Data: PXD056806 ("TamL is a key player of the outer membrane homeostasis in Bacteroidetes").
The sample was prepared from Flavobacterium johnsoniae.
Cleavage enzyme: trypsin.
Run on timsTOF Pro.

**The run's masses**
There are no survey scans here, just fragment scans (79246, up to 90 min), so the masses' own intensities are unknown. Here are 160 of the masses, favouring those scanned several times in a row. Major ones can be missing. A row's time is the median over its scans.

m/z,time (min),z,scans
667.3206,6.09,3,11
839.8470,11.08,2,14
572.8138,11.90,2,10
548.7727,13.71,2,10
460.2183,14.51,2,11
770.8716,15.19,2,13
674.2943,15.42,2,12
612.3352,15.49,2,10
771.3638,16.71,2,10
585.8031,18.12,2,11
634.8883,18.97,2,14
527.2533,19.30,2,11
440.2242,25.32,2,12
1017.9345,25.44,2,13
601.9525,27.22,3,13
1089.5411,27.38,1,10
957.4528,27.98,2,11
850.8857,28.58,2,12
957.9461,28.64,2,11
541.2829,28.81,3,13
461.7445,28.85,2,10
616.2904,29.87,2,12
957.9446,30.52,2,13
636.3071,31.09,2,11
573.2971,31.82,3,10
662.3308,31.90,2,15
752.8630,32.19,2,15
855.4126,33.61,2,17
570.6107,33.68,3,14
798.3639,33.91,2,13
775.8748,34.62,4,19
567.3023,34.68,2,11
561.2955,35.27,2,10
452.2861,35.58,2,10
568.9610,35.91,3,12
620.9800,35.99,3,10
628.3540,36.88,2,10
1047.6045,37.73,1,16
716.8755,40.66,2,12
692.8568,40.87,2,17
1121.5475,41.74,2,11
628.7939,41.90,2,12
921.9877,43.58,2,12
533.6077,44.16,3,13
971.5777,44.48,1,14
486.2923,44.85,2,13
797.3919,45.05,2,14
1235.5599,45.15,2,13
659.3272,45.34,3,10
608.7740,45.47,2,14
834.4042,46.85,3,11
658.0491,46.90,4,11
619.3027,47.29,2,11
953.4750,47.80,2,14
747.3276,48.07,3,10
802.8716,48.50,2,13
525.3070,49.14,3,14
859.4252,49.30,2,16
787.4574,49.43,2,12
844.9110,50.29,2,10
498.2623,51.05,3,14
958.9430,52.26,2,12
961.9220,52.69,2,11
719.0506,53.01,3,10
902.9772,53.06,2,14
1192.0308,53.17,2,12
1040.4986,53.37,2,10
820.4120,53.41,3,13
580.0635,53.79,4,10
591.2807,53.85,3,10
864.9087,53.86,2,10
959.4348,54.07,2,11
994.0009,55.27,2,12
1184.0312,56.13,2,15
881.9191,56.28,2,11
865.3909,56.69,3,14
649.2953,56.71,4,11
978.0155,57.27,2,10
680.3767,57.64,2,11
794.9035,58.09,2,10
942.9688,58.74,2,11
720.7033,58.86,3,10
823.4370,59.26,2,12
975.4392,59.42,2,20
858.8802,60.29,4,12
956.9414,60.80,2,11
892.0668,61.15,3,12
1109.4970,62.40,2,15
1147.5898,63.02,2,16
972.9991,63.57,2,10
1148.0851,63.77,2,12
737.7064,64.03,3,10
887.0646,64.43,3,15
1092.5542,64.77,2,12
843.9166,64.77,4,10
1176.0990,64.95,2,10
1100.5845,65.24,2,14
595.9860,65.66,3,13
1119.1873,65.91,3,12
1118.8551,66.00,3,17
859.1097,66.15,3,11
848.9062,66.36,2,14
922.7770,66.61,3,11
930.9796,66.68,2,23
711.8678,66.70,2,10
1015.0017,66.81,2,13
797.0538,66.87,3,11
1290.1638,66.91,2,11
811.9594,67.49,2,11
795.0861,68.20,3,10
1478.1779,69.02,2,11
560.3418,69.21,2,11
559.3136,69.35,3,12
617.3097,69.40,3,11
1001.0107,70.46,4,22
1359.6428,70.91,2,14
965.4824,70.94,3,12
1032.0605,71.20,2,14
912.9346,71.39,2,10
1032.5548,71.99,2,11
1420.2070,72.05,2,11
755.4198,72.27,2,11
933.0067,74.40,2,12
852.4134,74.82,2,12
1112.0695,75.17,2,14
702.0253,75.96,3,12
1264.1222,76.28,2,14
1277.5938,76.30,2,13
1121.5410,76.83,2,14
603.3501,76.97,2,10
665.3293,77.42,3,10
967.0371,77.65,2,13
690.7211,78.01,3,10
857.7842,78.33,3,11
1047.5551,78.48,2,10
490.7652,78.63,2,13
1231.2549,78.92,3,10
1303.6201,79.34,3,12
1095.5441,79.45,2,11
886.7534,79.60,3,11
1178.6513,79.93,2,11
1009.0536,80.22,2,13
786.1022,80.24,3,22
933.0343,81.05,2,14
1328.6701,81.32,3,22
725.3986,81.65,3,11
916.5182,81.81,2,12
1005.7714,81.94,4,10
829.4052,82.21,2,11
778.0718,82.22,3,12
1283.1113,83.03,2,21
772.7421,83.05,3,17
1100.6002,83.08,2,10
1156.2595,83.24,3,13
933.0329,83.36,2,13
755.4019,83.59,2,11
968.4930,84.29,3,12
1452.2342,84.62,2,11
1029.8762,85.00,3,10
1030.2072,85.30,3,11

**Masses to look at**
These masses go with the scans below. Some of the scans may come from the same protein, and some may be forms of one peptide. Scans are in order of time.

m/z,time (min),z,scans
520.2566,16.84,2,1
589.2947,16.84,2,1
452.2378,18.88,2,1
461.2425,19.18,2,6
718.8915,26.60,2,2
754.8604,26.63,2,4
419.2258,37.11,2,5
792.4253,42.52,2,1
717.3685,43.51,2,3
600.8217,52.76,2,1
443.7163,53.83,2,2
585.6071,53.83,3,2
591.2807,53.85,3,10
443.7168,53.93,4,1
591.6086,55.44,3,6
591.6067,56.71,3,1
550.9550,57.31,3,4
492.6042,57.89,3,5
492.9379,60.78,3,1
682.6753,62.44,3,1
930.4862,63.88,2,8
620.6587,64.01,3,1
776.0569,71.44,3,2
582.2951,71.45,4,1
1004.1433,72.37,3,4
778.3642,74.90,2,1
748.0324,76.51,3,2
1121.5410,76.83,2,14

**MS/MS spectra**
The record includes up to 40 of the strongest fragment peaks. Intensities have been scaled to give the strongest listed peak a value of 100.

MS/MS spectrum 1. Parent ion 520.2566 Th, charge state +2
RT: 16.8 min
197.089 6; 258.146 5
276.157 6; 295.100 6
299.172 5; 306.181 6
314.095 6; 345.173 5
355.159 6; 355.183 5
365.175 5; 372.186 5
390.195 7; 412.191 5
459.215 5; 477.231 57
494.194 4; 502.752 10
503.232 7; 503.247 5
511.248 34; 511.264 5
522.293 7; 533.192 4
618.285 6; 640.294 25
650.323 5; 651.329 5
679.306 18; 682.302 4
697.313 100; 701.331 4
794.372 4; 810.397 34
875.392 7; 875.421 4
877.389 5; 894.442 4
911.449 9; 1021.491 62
Matches:
1. QTLGYSNEK	0.99
Marked peaks:
ion	m/z
y2-18	258.146
y2	276.157
y3-18	372.186
y3	390.195
y4-18	459.215
y4	477.231
parent-18^2	511.248
y5	640.294
b6	650.323
y6-18	679.306
y6	697.313
y7	810.397
b8-18	875.392
y8	911.449

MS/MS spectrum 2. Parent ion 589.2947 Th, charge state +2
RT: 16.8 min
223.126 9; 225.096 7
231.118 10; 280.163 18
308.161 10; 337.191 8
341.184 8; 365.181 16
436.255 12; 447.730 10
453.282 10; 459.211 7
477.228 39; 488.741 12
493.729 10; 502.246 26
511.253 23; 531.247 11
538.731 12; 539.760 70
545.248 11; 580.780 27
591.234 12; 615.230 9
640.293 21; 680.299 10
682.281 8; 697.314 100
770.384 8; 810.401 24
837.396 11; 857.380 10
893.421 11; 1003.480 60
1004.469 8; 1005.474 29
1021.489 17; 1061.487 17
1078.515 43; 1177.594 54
Against scan 1, the neutral mass is about 138.08 Da heavier. The peaks in common include that scan's y4, y5, y6 and y7.
Matches:
1. VGQT[-18.0106]LGYSNEK	0.90
Marked peaks:
ion	m/z
y4-18	459.211
y4	477.228
y9-18^2	502.246
y9^2	511.253
y10-17^2	531.247
y10^2	539.760
parent-17^2	580.780
y5	640.293
y6-17	680.299
y6	697.314
b8-18	770.384
y7	810.401
y8	893.421
y9-18	1003.480
y9-17	1004.469
y9	1021.489
y10-17	1061.487
y10	1078.515

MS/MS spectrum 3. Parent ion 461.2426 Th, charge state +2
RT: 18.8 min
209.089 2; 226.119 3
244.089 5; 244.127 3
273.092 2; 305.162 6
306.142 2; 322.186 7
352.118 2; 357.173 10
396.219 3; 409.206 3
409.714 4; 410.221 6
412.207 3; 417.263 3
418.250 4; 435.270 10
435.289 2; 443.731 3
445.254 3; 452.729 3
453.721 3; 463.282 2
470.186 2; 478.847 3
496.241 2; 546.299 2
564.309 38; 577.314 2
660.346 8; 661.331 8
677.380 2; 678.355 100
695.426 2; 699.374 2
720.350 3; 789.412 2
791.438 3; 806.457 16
Matches:
1. DKNELFR	0.99
Marked peaks:
ion	m/z
b2-18	226.119
b2	244.127
y2-17	305.162
y2	322.186
int NEL	357.173
y3-17	418.250
y3	435.270
parent-17^2	452.729
b4-17	470.186
y4-18	546.299
y4	564.309
y5-18	660.346
y5-17	661.331
y5	678.355
y6-17	789.412
y6	806.457

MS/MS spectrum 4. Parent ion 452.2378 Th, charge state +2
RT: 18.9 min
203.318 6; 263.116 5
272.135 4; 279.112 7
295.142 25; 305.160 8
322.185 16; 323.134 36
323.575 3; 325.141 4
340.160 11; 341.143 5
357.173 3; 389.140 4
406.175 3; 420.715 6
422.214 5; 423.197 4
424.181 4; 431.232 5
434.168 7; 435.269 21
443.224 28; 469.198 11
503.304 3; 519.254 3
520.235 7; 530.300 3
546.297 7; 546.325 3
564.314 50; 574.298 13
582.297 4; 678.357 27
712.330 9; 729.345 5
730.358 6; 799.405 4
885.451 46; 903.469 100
Against scan 3, the neutral mass is about 18.01 Da lighter. Shared peaks include scan 3's y2, y3, y4 and y5.
Matches:
1. D[-18.0106]KNELFR	0.90
Marked peaks:
ion	m/z
y2-17	305.160
y2	322.185
b3-17	323.134
b3	340.160
int NEL	357.173
y3	435.269
parent-18^2	443.224
b4	469.198
y4-18	546.297
y4	564.314
b5	582.297
y5	678.357
b6-17	712.330
b6	729.345
parent	903.469

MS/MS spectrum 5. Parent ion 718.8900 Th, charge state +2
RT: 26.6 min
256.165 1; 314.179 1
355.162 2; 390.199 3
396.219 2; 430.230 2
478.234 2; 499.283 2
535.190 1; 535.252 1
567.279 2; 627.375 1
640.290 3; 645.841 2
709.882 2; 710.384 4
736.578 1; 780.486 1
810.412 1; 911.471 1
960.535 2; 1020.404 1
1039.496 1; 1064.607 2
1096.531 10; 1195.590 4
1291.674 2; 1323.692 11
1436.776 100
Compared with scan 1, this peptide measures about 397.27 Da heavier. The peaks in common include scan 1's y3, y5 and y7.
Matches:
1. IKVGQTLGYSNEK	0.99
Marked peaks:
ion	m/z
y3	390.199
b6	627.375
y5	640.290
b12^2	645.841
parent-18^2	709.882
parent-17^2	710.384
y7	810.412
b9	960.535
y9	1039.496
y10	1096.531
y11	1195.590
y12	1323.692
parent	1436.776

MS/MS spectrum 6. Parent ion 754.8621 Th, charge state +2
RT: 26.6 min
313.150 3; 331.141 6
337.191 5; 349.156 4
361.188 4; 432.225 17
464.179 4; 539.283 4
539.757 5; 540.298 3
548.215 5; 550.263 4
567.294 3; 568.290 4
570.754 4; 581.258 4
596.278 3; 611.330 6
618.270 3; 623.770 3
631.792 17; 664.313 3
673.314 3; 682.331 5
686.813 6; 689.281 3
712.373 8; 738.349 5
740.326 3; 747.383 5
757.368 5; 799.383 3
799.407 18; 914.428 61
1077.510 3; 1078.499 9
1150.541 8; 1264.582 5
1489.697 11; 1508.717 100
Matches:
1. FVNAYN[+0.9840]STAVEHR	0.99
Marked peaks:
ion	m/z
b3	361.188
b4	432.225
int NAYN[+0.9840]	464.179
y4	540.298
y5	611.330
y11^2	631.792
y6	712.373
y7	799.407
y8	914.428
y9	1077.510
parent	1508.717

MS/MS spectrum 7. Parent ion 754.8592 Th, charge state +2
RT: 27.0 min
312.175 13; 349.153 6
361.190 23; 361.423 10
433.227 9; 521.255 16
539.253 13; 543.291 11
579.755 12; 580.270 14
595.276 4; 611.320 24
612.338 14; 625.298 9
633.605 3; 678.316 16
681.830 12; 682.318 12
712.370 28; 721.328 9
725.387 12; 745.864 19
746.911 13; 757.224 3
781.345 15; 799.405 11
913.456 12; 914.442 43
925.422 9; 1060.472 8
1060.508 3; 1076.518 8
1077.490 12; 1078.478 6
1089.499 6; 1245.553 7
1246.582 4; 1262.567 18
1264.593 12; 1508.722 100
Same precursor as scan 6 and at about the same time. Shared peaks include that scan's b3, y5, y6, y7, y8 and y9.
Matches:
1. FVNAYN[+0.9840]STAVEHR	0.95
Marked peaks:
ion	m/z
y2	312.175
b3	361.190
y9^2	539.253
b5	595.276
y5	611.320
y6	712.370
parent-18^2	745.864
y7	799.405
y8	914.442
y9-17	1060.472
y9	1077.490
y11-17	1245.553
y11	1262.567

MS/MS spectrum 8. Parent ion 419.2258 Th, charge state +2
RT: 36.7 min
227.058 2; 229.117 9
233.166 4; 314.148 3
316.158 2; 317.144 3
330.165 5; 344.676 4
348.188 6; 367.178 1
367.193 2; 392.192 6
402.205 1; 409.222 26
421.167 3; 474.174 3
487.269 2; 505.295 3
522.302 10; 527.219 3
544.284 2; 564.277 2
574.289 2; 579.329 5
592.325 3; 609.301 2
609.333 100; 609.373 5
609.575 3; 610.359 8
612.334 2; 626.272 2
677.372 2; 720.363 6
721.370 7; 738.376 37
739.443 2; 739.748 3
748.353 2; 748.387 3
Matches:
1. VESLFSR	0.99
Marked peaks:
ion	m/z
b2	229.117
int ESL	330.165
int SLF	348.188
y3-17	392.192
y3	409.222
y4	522.302
y5	609.333
y6-18	720.363
y6	738.376

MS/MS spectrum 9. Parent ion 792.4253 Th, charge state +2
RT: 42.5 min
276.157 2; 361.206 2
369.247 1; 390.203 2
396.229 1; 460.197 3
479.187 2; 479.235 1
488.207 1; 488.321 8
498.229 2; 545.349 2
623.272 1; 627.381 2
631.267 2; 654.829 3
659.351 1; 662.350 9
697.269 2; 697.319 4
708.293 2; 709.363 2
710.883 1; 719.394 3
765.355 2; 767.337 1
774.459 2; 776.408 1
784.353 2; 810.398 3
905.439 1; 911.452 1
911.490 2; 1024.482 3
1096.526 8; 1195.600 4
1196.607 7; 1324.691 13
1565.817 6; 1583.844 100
Compared with scan 5, the neutral mass is about 147.07 Da heavier. Recurring here: scan 5's y3, y7, y10 and y11. Shifted by that mass: scan 5's b6 to 774.459 (b7 here).
Matches:
1. FIKVGQTLGYSNEK	0.99
Marked peaks:
ion	m/z
y2	276.157
y3	390.203
y4-17	460.197
b4	488.321
b5	545.349
y5-17	623.272
y12^2	662.350
y6	697.319
b7	774.459
y7	810.398
y8	911.452
y10	1096.526
y11	1195.600
parent	1583.844

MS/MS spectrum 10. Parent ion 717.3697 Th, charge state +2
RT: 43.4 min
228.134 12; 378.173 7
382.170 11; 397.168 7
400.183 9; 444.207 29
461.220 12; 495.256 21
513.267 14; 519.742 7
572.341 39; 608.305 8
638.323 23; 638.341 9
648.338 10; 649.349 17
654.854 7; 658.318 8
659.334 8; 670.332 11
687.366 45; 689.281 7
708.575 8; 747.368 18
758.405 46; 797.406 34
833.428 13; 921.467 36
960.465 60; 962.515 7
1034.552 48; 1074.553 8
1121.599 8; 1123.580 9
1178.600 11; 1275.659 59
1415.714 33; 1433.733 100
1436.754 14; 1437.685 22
Matches:
1. TGPGSIYAN[+0.9840]PNTLK	0.98
Marked peaks:
ion	m/z
a3	228.134
b5-18	382.170
b5	400.183
b6-18	495.256
b6	513.267
y5	572.341
b7-18	658.318
y6	687.366
b8	747.368
y7	758.405
y8	921.467
y9	1034.552
y11	1178.600
y12	1275.659
parent	1433.733

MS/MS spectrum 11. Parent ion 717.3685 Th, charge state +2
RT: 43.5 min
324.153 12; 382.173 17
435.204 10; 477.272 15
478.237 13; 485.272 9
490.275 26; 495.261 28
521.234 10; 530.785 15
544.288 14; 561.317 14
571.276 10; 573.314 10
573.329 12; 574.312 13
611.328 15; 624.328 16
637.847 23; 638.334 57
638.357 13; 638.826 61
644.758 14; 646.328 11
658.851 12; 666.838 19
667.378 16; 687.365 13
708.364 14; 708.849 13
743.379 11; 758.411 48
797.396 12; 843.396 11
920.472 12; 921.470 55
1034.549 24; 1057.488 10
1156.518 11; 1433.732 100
Same precursor as scan 10 and at about the same time. A modification may sit on another residue here, which would move the fragments between the two sites. The peaks in common include that scan's y6, y7, y8 and y9.
Matches:
1. TGPGSIYANPN[+0.9840]TLK	0.90
Marked peaks:
ion	m/z
b5-18	382.173
b6-18	495.261
y5	573.329
y12^2	638.334
y13^2	666.838
y6	687.365
parent-18^2	708.364
parent-17^2	708.849
y7	758.411
b9-18	843.396
y8	921.470
y9	1034.549
b12-18	1156.518
parent	1433.732

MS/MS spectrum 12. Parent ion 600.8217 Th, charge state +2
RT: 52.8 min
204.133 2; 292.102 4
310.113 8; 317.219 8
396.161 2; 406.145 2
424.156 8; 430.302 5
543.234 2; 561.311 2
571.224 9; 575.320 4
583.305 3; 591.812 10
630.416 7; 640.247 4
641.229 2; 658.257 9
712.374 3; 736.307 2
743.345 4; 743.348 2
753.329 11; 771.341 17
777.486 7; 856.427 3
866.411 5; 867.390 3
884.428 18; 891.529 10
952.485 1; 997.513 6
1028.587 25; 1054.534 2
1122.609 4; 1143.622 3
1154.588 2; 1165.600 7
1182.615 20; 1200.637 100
Matches:
1. GDHNFSILIGK	0.99
Marked peaks:
ion	m/z
y2	204.133
b3-18	292.102
b3	310.113
y3	317.219
a4	396.161
b4-18	406.145
b4	424.156
y4	430.302
a5	543.234
b5	571.224
parent-18^2	591.812
y6	630.416
b6-18	640.247
b6-17	641.229
b6	658.257
a7	743.348
b7-18	753.329
b7	771.341
y7	777.486
a8	856.427
b8-18	866.411
b8-17	867.390
b8	884.428
y8	891.529
b9	997.513
y9	1028.587
b10	1054.534
y10	1143.622
parent	1200.637

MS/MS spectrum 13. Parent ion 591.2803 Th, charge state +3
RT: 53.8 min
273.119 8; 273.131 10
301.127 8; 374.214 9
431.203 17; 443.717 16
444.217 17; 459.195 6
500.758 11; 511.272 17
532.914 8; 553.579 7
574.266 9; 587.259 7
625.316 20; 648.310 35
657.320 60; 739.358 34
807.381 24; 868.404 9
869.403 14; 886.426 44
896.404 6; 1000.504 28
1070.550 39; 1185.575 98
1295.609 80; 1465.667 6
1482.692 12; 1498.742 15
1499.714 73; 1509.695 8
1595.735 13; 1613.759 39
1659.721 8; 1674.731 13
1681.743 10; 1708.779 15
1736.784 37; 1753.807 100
Matches:
1. GTNWQDAIFNNHAQR	0.99
Marked peaks:
ion	m/z
b3	273.119
int NW	301.127
y3	374.214
a4	431.203
y7^2	443.717
y7^2 M+1	444.217
b4	459.195
y4	511.272
b5	587.259
y5	625.316
y11-18^2	648.310
y11^2	657.320
y6	739.358
y13^2	807.381
y7-17	869.403
y7	886.426
y9	1070.550
y10	1185.575
y12-17	1482.692
y12	1499.714
y13-18	1595.735
y13	1613.759

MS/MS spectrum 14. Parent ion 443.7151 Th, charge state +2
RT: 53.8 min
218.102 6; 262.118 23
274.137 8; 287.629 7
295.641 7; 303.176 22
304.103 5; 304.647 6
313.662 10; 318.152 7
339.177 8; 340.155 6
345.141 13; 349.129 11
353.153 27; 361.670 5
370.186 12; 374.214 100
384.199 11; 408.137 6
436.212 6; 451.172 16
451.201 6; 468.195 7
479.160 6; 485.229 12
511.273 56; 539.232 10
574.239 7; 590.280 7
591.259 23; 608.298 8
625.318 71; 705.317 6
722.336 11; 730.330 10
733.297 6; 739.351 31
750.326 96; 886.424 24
Relative to scan 13, the neutral mass is about 885.40 Da lighter. Shared peaks include scan 13's y3, y4, y5 and y6.
Matches:
1. FNNHAQR	0.99
Marked peaks:
ion	m/z
b2	262.118
y2	303.176
y5-17^2	304.647
y6-17^2	361.670
y6^2	370.186
y3	374.214
int NHAQ	451.201
y4	511.273
y5-17	608.298
y5	625.318
y6-17	722.336
y6	739.351
parent	886.424

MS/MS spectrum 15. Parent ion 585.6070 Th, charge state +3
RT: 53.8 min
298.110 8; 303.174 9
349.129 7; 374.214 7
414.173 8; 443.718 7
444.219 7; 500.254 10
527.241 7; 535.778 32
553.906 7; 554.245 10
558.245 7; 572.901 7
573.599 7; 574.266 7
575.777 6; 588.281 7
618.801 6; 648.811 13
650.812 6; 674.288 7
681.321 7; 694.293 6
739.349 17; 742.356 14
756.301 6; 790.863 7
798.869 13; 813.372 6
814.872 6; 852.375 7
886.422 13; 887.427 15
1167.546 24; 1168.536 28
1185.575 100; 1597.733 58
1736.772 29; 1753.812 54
Against scan 13, the neutral mass is about 17.02 Da lighter. The peaks in common include that scan's y3, y6, y7, y7^2 and y10. Shifted by that mass, divided by the ion's charge: that scan's y11^2 to 648.811, y13^2 to 798.869.
Matches:
1. GTNWQ[-17.0265]DAIFNNHAQR	0.65
2. GTN[-17.0265]WQDAIFNNHAQR	0.10
The site of the modification is ambiguous.
Marked peaks (best match):
ion	m/z
y2	303.174
y3	374.214
y7^2	443.718
y7^2 M+1	444.219
y8^2	500.254
y9^2	535.778
y11^2	648.811
y6	739.349
b7	756.301
b14^2	790.863
y13^2	798.869
y7	886.422
y7 M+1	887.427
y10-18	1167.546
y10-17	1168.536
y10	1185.575

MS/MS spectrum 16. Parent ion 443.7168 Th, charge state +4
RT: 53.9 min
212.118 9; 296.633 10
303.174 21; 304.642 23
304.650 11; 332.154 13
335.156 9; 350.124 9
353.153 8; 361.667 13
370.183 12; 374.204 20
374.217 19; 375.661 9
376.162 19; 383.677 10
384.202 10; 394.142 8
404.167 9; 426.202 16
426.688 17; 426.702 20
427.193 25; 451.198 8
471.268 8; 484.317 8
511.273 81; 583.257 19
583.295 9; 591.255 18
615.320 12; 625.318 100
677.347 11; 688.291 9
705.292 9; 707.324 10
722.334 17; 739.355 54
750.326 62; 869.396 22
Same neutral mass as scan 13, at another charge and at about the same time. Recurring here: scan 13's y3, y4, y5 and y6.
Matches:
1. GTNWQDAIFNNHAQR	0.90
Marked peaks:
ion	m/z
y2	303.174
y5-17^2	304.650
y6-17^2	361.667
y6^2	370.183
y3	374.217
int FNN	376.162
y4	511.273
y5	625.318
y6-17	722.334
y6	739.355
b8-17	869.396

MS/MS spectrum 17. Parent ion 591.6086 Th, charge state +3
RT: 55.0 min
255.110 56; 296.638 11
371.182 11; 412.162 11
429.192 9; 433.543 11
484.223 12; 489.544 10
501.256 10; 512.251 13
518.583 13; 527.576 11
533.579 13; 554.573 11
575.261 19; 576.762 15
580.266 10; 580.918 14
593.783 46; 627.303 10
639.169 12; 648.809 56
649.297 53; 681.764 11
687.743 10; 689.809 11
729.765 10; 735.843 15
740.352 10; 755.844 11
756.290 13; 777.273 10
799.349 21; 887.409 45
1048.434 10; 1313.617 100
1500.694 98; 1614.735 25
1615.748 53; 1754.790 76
Relative to scan 13, this peptide measures about 0.98 Da heavier. Moved by the same mass: scan 13's y4 to 512.251, y7 to 887.409, y12 to 1500.694, y13 to 1614.735.
Matches:
1. GTNWQDAIFNNHAQ[+0.9840]R	0.85
Marked peaks:
ion	m/z
b3-18	255.110
y4	512.251
y10^2	593.783
y11-18^2	648.809
y11-17^2	649.297
b7-17	756.290
y7	887.409
y12	1500.694
y13	1614.735

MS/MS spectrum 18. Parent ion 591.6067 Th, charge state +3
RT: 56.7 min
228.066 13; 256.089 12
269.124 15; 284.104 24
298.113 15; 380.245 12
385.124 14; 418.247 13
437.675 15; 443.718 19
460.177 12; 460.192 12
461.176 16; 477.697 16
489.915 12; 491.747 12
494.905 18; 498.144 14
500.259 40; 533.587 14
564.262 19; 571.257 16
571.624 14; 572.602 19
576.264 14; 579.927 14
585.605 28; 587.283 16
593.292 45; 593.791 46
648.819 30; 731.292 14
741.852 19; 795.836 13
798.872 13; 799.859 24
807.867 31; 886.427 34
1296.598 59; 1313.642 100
Matches:
1. GTN[+0.9840]WQDAIFNNHAQR	0.35
Marked peaks:
ion	m/z
b3-18	256.089
y7^2	443.718
b4	460.177
y8-17^2	491.747
y8^2	500.259
y14^3	572.602
parent-18^3	585.605
y10^2	593.292
y10^2 M+1	593.791
y11-17^2	648.819
y12-17^2	741.852
y13-18^2	798.872
b14^2	799.859
y13^2	807.867
y7	886.427
y11-17	1296.598
y11	1313.642

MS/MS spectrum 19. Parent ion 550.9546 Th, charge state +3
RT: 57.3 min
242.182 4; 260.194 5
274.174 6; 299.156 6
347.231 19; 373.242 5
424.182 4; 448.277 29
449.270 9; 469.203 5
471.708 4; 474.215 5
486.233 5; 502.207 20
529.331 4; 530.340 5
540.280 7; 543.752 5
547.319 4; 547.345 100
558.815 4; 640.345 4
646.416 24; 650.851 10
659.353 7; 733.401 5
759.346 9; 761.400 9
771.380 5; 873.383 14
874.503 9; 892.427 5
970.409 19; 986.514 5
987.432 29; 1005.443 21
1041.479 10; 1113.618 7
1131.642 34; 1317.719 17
Matches:
1. EGFWKENNVVTSLK	0.99
Marked peaks:
ion	m/z
y2	260.194
y5^2	274.174
y3	347.231
y4	448.277
int KENN	486.233
b4-18	502.207
y5-18	529.331
b9-18^2	543.752
y5	547.345
y6	646.416
y11-17^2	650.851
y11^2	659.353
b6-18	759.346
y13^2	761.400
b7-18	873.383
y8	874.503
y9-17	986.514
b8-18	987.432
b8	1005.443
y10-18	1113.618
y10	1131.642
y11	1317.719

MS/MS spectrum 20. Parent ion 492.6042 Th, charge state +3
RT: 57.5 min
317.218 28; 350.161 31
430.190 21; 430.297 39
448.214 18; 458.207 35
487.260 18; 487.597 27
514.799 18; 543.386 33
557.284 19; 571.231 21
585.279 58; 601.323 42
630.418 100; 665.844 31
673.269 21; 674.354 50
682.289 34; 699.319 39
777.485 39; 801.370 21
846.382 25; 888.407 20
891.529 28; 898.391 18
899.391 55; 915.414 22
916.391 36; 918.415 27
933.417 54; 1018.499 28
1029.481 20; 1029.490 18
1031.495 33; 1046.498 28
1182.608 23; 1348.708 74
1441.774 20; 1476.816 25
Against scan 12, this peptide measures about 275.16 Da heavier. Shared peaks include that scan's y3, y4, y6, y7 and y8. Shifted by that mass: scan 12's b3 to 585.279 (b5 here), b4 to 699.319 (b6 here), b5 to 846.382 (b7 here), b6 to 933.417 (b8 here), b7 to 1046.498 (b9 here).
Matches:
1. KFGDHNFSILIGK	0.99
Marked peaks:
ion	m/z
y3	317.218
b6^2	350.161
y4	430.297
b4	448.214
b8-18^2	458.207
y9^2	514.799
y5	543.386
a5	557.284
b5	585.279
y6	630.418
y12-17^2	665.844
y12^2	674.354
b6-17	682.289
b6	699.319
y7	777.485
b7	846.382
y8	891.529
b8-18	915.414
b8-17	916.391
b8	933.417
b9-17	1029.481
b9	1046.498
y11-18	1182.608

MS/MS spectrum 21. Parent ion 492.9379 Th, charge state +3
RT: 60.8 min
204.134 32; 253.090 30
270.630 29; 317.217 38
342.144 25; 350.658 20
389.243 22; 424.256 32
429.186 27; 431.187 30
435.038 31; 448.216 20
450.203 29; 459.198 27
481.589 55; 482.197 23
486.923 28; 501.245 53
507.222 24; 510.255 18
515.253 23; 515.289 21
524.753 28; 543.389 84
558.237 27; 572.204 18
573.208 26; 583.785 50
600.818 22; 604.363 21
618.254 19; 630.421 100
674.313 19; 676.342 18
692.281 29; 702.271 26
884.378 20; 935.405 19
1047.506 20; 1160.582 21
Matches:
1. KFGDHNFSILIGK with an M+1 precursor	0.55
2. KFGDHN[+0.9840]FSILIGK	0.30
A deamidated peptide is hard to tell from a heavier isotope of the unmodified one.
Marked peaks (best match):
ion	m/z
y2	204.134
y3	317.217
y7^2	389.243
b4-17	431.187
b4	448.216
parent-17^3	486.923
b9-17^2	515.253
y5	543.389
y11^2	600.818
y6	630.421

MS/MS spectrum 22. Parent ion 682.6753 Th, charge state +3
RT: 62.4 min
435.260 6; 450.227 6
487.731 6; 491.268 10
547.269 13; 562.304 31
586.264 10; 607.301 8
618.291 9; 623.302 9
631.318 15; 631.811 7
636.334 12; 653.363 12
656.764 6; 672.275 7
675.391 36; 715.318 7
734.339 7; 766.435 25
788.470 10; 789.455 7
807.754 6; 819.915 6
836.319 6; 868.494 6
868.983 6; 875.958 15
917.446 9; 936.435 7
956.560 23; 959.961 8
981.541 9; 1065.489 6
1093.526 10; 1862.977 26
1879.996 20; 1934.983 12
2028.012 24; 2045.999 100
Matches:
1. KSFSWNWENTLNYTKK	0.90
Marked peaks:
ion	m/z
b4	450.227
y8^2	491.268
y5-17	636.334
y5	653.363
y6	766.435
b7	936.435
y8	981.541
b8	1065.489
parent	2045.999

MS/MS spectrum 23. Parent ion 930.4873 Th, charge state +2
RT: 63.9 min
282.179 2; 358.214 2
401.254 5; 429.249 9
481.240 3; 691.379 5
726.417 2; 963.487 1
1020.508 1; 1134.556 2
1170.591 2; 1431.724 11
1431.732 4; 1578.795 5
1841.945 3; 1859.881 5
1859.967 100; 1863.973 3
Matches:
1. APLFPTVNGSGQPINYGK	0.90
Marked peaks:
ion	m/z
b3	282.179
int PLF	358.214
a4	401.254
b4	429.249
y4	481.240
y6	691.379
b7	726.417
y9	963.487
y10	1020.508
y11	1134.556
y14	1431.724
y15	1578.795
parent	1859.967

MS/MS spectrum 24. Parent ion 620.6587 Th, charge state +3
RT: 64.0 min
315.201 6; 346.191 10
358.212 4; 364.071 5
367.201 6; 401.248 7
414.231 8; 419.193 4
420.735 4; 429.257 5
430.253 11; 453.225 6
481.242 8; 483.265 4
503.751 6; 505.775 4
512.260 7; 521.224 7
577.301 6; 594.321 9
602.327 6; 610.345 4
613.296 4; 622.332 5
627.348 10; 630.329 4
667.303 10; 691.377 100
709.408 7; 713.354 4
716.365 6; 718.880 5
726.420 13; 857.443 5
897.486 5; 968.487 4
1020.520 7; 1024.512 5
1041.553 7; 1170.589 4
Same neutral mass as scan 23, in a different charge state and at about the same time. Recurring here: that scan's b4, b7, y4, y6 and y10.
Matches:
1. APLFPTVNGSGQPINYGK	0.99
Marked peaks:
ion	m/z
y6^2	346.191
int PLF	358.212
y3	367.201
b4	429.257
y4	481.242
y5-17	577.301
y5	594.321
b6	627.348
y6	691.377
y14^2	716.365
b7	726.420
b9	897.486
y10	1020.520
b11-17	1024.512
b11	1041.553

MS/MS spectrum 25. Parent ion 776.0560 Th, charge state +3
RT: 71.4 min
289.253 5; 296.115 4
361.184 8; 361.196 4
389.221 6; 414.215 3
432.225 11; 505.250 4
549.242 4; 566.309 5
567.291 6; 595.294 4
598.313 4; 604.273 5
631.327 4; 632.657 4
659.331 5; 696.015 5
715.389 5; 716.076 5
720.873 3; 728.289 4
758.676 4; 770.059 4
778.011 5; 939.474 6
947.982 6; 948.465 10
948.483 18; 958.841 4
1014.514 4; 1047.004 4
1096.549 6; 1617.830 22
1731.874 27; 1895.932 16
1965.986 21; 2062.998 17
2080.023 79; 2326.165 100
Compared with scan 6, the neutral mass is about 817.44 Da heavier. The peaks in common include scan 6's b3 and b4. Moved by the same mass: scan 6's y8 to 1731.874 (y15 here).
Matches:
1. FVNAYNSTAVEHRVESLFSR	0.90
Marked peaks:
ion	m/z
b3	361.184
b4-18	414.215
b4	432.225
a5	567.291
b5	595.294
y12^2	715.389
parent-18^3	770.059
y16-17^2	939.474
y16^2	947.982
y14	1617.830
y15	1731.874
y17	1965.986
y18-17	2062.998
y18	2080.023
parent	2326.165

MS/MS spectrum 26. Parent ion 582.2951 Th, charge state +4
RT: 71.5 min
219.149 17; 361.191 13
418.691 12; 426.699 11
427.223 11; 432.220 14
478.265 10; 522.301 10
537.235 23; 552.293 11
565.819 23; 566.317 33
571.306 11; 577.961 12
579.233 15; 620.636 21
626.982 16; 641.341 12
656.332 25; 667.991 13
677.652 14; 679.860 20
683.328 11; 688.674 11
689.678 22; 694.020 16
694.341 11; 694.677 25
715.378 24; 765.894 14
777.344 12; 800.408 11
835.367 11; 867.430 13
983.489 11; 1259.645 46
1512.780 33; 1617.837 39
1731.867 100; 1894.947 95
Same neutral mass as scan 25, in a different charge state and at about the same time. The peaks in common include that scan's b3, b4, y12^2, y14 and y15.
Matches:
1. FVNAYNSTAVEHRVESLFSR	0.99
Marked peaks:
ion	m/z
a2	219.149
b3	361.191
b4	432.220
y4	522.301
y15^3	577.961
y11^2	679.860
y18^3	694.020
y12^2	715.378
y13^2	765.894
y14-18^2	800.408
y17^2	983.489
y10	1259.645
y13-18	1512.780
y14	1617.837
y15	1731.867
y16	1894.947

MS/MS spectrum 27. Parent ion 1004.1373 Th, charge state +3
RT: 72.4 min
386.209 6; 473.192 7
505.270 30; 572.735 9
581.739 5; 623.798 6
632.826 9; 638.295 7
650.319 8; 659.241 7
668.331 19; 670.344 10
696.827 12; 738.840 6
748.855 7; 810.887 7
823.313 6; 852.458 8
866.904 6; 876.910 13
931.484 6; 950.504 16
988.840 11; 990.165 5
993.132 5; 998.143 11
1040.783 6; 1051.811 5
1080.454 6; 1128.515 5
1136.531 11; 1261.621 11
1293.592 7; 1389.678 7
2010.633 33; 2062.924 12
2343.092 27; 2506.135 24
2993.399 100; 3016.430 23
Matches:
1. DAN[-17.0265]GHYYGISTIVTQENTNPLAYTQTR	0.20
2. DANGHYYGISTIVTQEN[-17.0265]TNPLAYTQTR	0.05
3. DANGHYYGISTIVTQENTN[-17.0265]PLAYTQTR	0.05
The site of the modification is ambiguous.
Marked peaks (best match):
ion	m/z
y3-18	386.209
y4	505.270
b11-18^2	572.735
b11^2	581.739
b12^2	638.295
y5-18	650.319
y5	668.331
y7	852.458
b16^2	866.904
y8-18	931.484
parent-18^3	998.143
b21^2	1136.531
y11-17	1261.621
y12-18	1389.678
b22	2343.092
b23	2506.135

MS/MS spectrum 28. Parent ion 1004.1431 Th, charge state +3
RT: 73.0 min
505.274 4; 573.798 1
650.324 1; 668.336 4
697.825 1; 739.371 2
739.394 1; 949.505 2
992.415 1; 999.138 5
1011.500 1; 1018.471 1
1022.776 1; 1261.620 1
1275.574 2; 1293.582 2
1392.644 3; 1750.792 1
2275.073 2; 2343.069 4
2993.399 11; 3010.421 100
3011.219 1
Matches:
1. DAN[-17.0265]GHYYGISTIVTQENTNPLAYTQTR	0.15
2. DANGHYYGISTIVTQEN[-17.0265]TNPLAYTQTR	0.10
3. DANGHYYGISTIVTQENTN[-17.0265]PLAYTQTR	0.10
The site of the modification is ambiguous.
Marked peaks (best match):
ion	m/z
y4	505.274
y10-18^2	573.798
y5-18	650.324
y5	668.336
y6	739.371
y8	949.505
y11-17	1261.620
b12	1275.574
b22	2343.069
parent	3010.421

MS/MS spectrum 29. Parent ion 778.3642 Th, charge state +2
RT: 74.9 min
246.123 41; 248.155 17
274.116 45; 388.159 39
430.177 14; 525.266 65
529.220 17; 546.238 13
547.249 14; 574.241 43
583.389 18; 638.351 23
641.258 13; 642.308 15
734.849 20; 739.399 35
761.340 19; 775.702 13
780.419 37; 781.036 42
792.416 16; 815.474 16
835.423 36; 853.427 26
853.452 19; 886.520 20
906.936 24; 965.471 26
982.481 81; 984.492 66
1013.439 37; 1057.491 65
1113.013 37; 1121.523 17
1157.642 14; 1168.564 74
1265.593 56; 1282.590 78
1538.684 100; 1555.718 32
Matches:
1. SWNWENTLNYTK	0.99
Marked peaks:
ion	m/z
a2	246.123
b2	274.116
b3	388.159
y4	525.266
b4	574.241
y5	638.351
y11^2	734.849
y6	739.399
y7-18	835.423
y7	853.452
y8-17	965.471
y8	982.481
b8-18	1013.439
y9	1168.564
y10-17	1265.593
y10	1282.590
parent	1555.718

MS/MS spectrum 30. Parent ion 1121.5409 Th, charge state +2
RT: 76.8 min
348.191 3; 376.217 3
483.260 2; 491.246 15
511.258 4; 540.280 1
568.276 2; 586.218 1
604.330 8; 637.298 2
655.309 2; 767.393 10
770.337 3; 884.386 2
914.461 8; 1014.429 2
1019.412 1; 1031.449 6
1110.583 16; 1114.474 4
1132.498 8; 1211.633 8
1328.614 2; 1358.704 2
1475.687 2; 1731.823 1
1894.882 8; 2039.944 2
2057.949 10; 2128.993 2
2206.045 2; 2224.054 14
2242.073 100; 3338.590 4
Matches:
1. LAYYGSDNFTPVFYLN[+0.9840]GATK	0.98
Marked peaks:
ion	m/z
b3	348.191
y4	376.217
a4	483.260
y5	491.246
b4	511.258
a5	540.280
b5	568.276
y6	604.330
b6-18	637.298
b6	655.309
y7	767.393
b7	770.337
b8	884.386
y8	914.461
b9-17	1014.429
b9	1031.449
y10	1110.583
b10-18	1114.474
b10	1132.498
y11	1211.633
b12	1328.614
y12	1358.704
b13	1475.687
y16	1731.823
y17	1894.882
y18-18	2039.944
y18	2057.949
y19	2128.993
parent	2242.073

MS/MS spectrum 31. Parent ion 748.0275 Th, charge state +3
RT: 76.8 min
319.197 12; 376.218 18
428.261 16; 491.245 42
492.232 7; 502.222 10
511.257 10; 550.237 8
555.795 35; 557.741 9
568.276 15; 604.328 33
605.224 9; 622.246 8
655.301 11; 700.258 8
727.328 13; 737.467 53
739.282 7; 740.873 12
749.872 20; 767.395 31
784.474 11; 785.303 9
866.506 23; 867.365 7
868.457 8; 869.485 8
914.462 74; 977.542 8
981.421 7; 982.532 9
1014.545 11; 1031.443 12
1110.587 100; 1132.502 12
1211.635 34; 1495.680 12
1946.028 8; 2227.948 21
The same neutral mass as scan 30, in a different charge state and at about the same time. The peaks in common include scan 30's b10, y4, y5, y6, y7, y8, y10 and y11.
Matches:
1. LAYYGSDNFTPVFYLN[+0.9840]GATK	0.99
Marked peaks:
ion	m/z
y3	319.197
y4	376.218
y5	491.245
b4	511.257
y10^2	555.795
b5	568.276
y6	604.328
b6	655.301
y7	767.395
y8	914.462
b9	1031.443
y10	1110.587
b10	1132.502
y11	1211.635

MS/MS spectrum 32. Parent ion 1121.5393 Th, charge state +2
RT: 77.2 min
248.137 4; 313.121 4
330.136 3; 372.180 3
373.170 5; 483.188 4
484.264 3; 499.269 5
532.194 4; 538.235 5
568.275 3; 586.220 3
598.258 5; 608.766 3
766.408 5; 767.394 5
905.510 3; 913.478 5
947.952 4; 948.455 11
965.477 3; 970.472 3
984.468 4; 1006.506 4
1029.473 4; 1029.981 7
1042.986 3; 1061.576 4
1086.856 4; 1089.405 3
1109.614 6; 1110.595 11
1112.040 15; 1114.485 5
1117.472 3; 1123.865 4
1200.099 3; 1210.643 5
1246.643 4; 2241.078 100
Matches:
1. LAYYGSDN[+0.9840]FTPVFYLNGATK	0.70
2. LAYYGSDNFTPVFYLNGATK with an M+1 precursor	0.05
A deamidated peptide is hard to tell from a heavier isotope of the unmodified one.
Marked peaks (best match):
ion	m/z
b5	568.275
y7	766.408
y8	913.478
y17^2	947.952
y18^2	1029.473
y18^2 M+1	1029.981
y11	1210.643

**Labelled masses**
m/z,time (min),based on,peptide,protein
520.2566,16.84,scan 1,QTLGYSNEK,"TonB-linked outer membrane protein, SusC/RagA family (A0A1M5GE35)"
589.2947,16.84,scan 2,VGQT[-18.0106]LGYSNEK,"TonB-linked outer membrane protein, SusC/RagA family (A0A1M5GE35)"
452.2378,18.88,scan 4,D[-18.0106]KNELFR,"TonB-linked outer membrane protein, SusC/RagA family (A0A1M5GE35)"
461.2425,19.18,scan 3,DKNELFR,"TonB-linked outer membrane protein, SusC/RagA family (A0A1M5GE35)"
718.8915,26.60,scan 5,IKVGQTLGYSNEK,"TonB-linked outer membrane protein, SusC/RagA family (A0A1M5GE35)"
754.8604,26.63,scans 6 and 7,FVNAYN[+0.9840]STAVEHR,"TonB-linked outer membrane protein, SusC/RagA family (A0A1M5GE35)"
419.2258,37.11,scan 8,VESLFSR,"TonB-linked outer membrane protein, SusC/RagA family (A0A1M5GE35)"
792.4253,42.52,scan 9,FIKVGQTLGYSNEK,"TonB-linked outer membrane protein, SusC/RagA family (A0A1M5GE35)"
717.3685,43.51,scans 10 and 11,TGPGSIYAN[+0.9840]PNTLK,"TonB-linked outer membrane protein, SusC/RagA family (A0A1M5GE35)"
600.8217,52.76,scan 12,GDHNFSILIGK,"TonB-linked outer membrane protein, SusC/RagA family (A0A1M5GE35)"
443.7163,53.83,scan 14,FNNHAQR,"TonB-linked outer membrane protein, SusC/RagA family (A0A1M5GE35)"
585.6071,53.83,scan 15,GTNWQ[-17.0265]DAIFNNHAQR (uncertain),"TonB-linked outer membrane protein, SusC/RagA family (A0A1M5GE35), if the peptide is right"
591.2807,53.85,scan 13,GTNWQDAIFNNHAQR,"TonB-linked outer membrane protein, SusC/RagA family (A0A1M5GE35)"
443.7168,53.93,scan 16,GTNWQDAIFNNHAQR,"TonB-linked outer membrane protein, SusC/RagA family (A0A1M5GE35)"
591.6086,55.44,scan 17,GTNWQDAIFNNHAQ[+0.9840]R,"TonB-linked outer membrane protein, SusC/RagA family (A0A1M5GE35)"
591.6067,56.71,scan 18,GTN[+0.9840]WQDAIFNNHAQR (only a guess),"TonB-linked outer membrane protein, SusC/RagA family (A0A1M5GE35), if the peptide is right"
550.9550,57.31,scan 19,EGFWKENNVVTSLK,"TonB-linked outer membrane protein, SusC/RagA family (A0A1M5GE35)"
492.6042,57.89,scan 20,KFGDHNFSILIGK,"TonB-linked outer membrane protein, SusC/RagA family (A0A1M5GE35)"
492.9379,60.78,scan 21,KFGDHNFSILIGK with an M+1 precursor (uncertain),"TonB-linked outer membrane protein, SusC/RagA family (A0A1M5GE35)"
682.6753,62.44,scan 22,KSFSWNWENTLNYTKK,"TonB-linked outer membrane protein, SusC/RagA family (A0A1M5GE35)"
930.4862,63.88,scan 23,APLFPTVNGSGQPINYGK,"TonB-linked outer membrane protein, SusC/RagA family (A0A1M5GE35)"
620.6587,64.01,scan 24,APLFPTVNGSGQPINYGK,"TonB-linked outer membrane protein, SusC/RagA family (A0A1M5GE35)"
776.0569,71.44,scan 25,FVNAYNSTAVEHRVESLFSR,"TonB-linked outer membrane protein, SusC/RagA family (A0A1M5GE35)"
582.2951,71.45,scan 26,FVNAYNSTAVEHRVESLFSR,"TonB-linked outer membrane protein, SusC/RagA family (A0A1M5GE35)"
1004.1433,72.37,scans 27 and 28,DAN[-17.0265]GHYYGISTIVTQENTNPLAYTQTR (only a guess),"TonB-linked outer membrane protein, SusC/RagA family (A0A1M5GE35), if the peptide is right"
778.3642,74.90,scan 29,SWNWENTLNYTK,"TonB-linked outer membrane protein, SusC/RagA family (A0A1M5GE35)"
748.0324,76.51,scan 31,LAYYGSDNFTPVFYLN[+0.9840]GATK,"TonB-linked outer membrane protein, SusC/RagA family (A0A1M5GE35)"
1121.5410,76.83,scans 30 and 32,LAYYGSDNFTPVFYLN[+0.9840]GATK,"TonB-linked outer membrane protein, SusC/RagA family (A0A1M5GE35)"

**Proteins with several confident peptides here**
- Scans 1, 2, 3, 4, 5, 6, 7, 8, 9, 10, 11, 12, 13, 14, 16, 17, 19, 20, 21, 22, 23, 24, 25, 26, 29, 30 and 31: 18 peptides of TonB-linked outer membrane protein, SusC/RagA family (SAMN05444388_101374, A0A1M5GE35). These scans cover residues 274-306, 358-371, 406-419, 480-499, 501-507, 511-538, 576-595 and 639-652 of its 1049 residues. Scans 15, 18, 27, 28 and 32 may belong here too.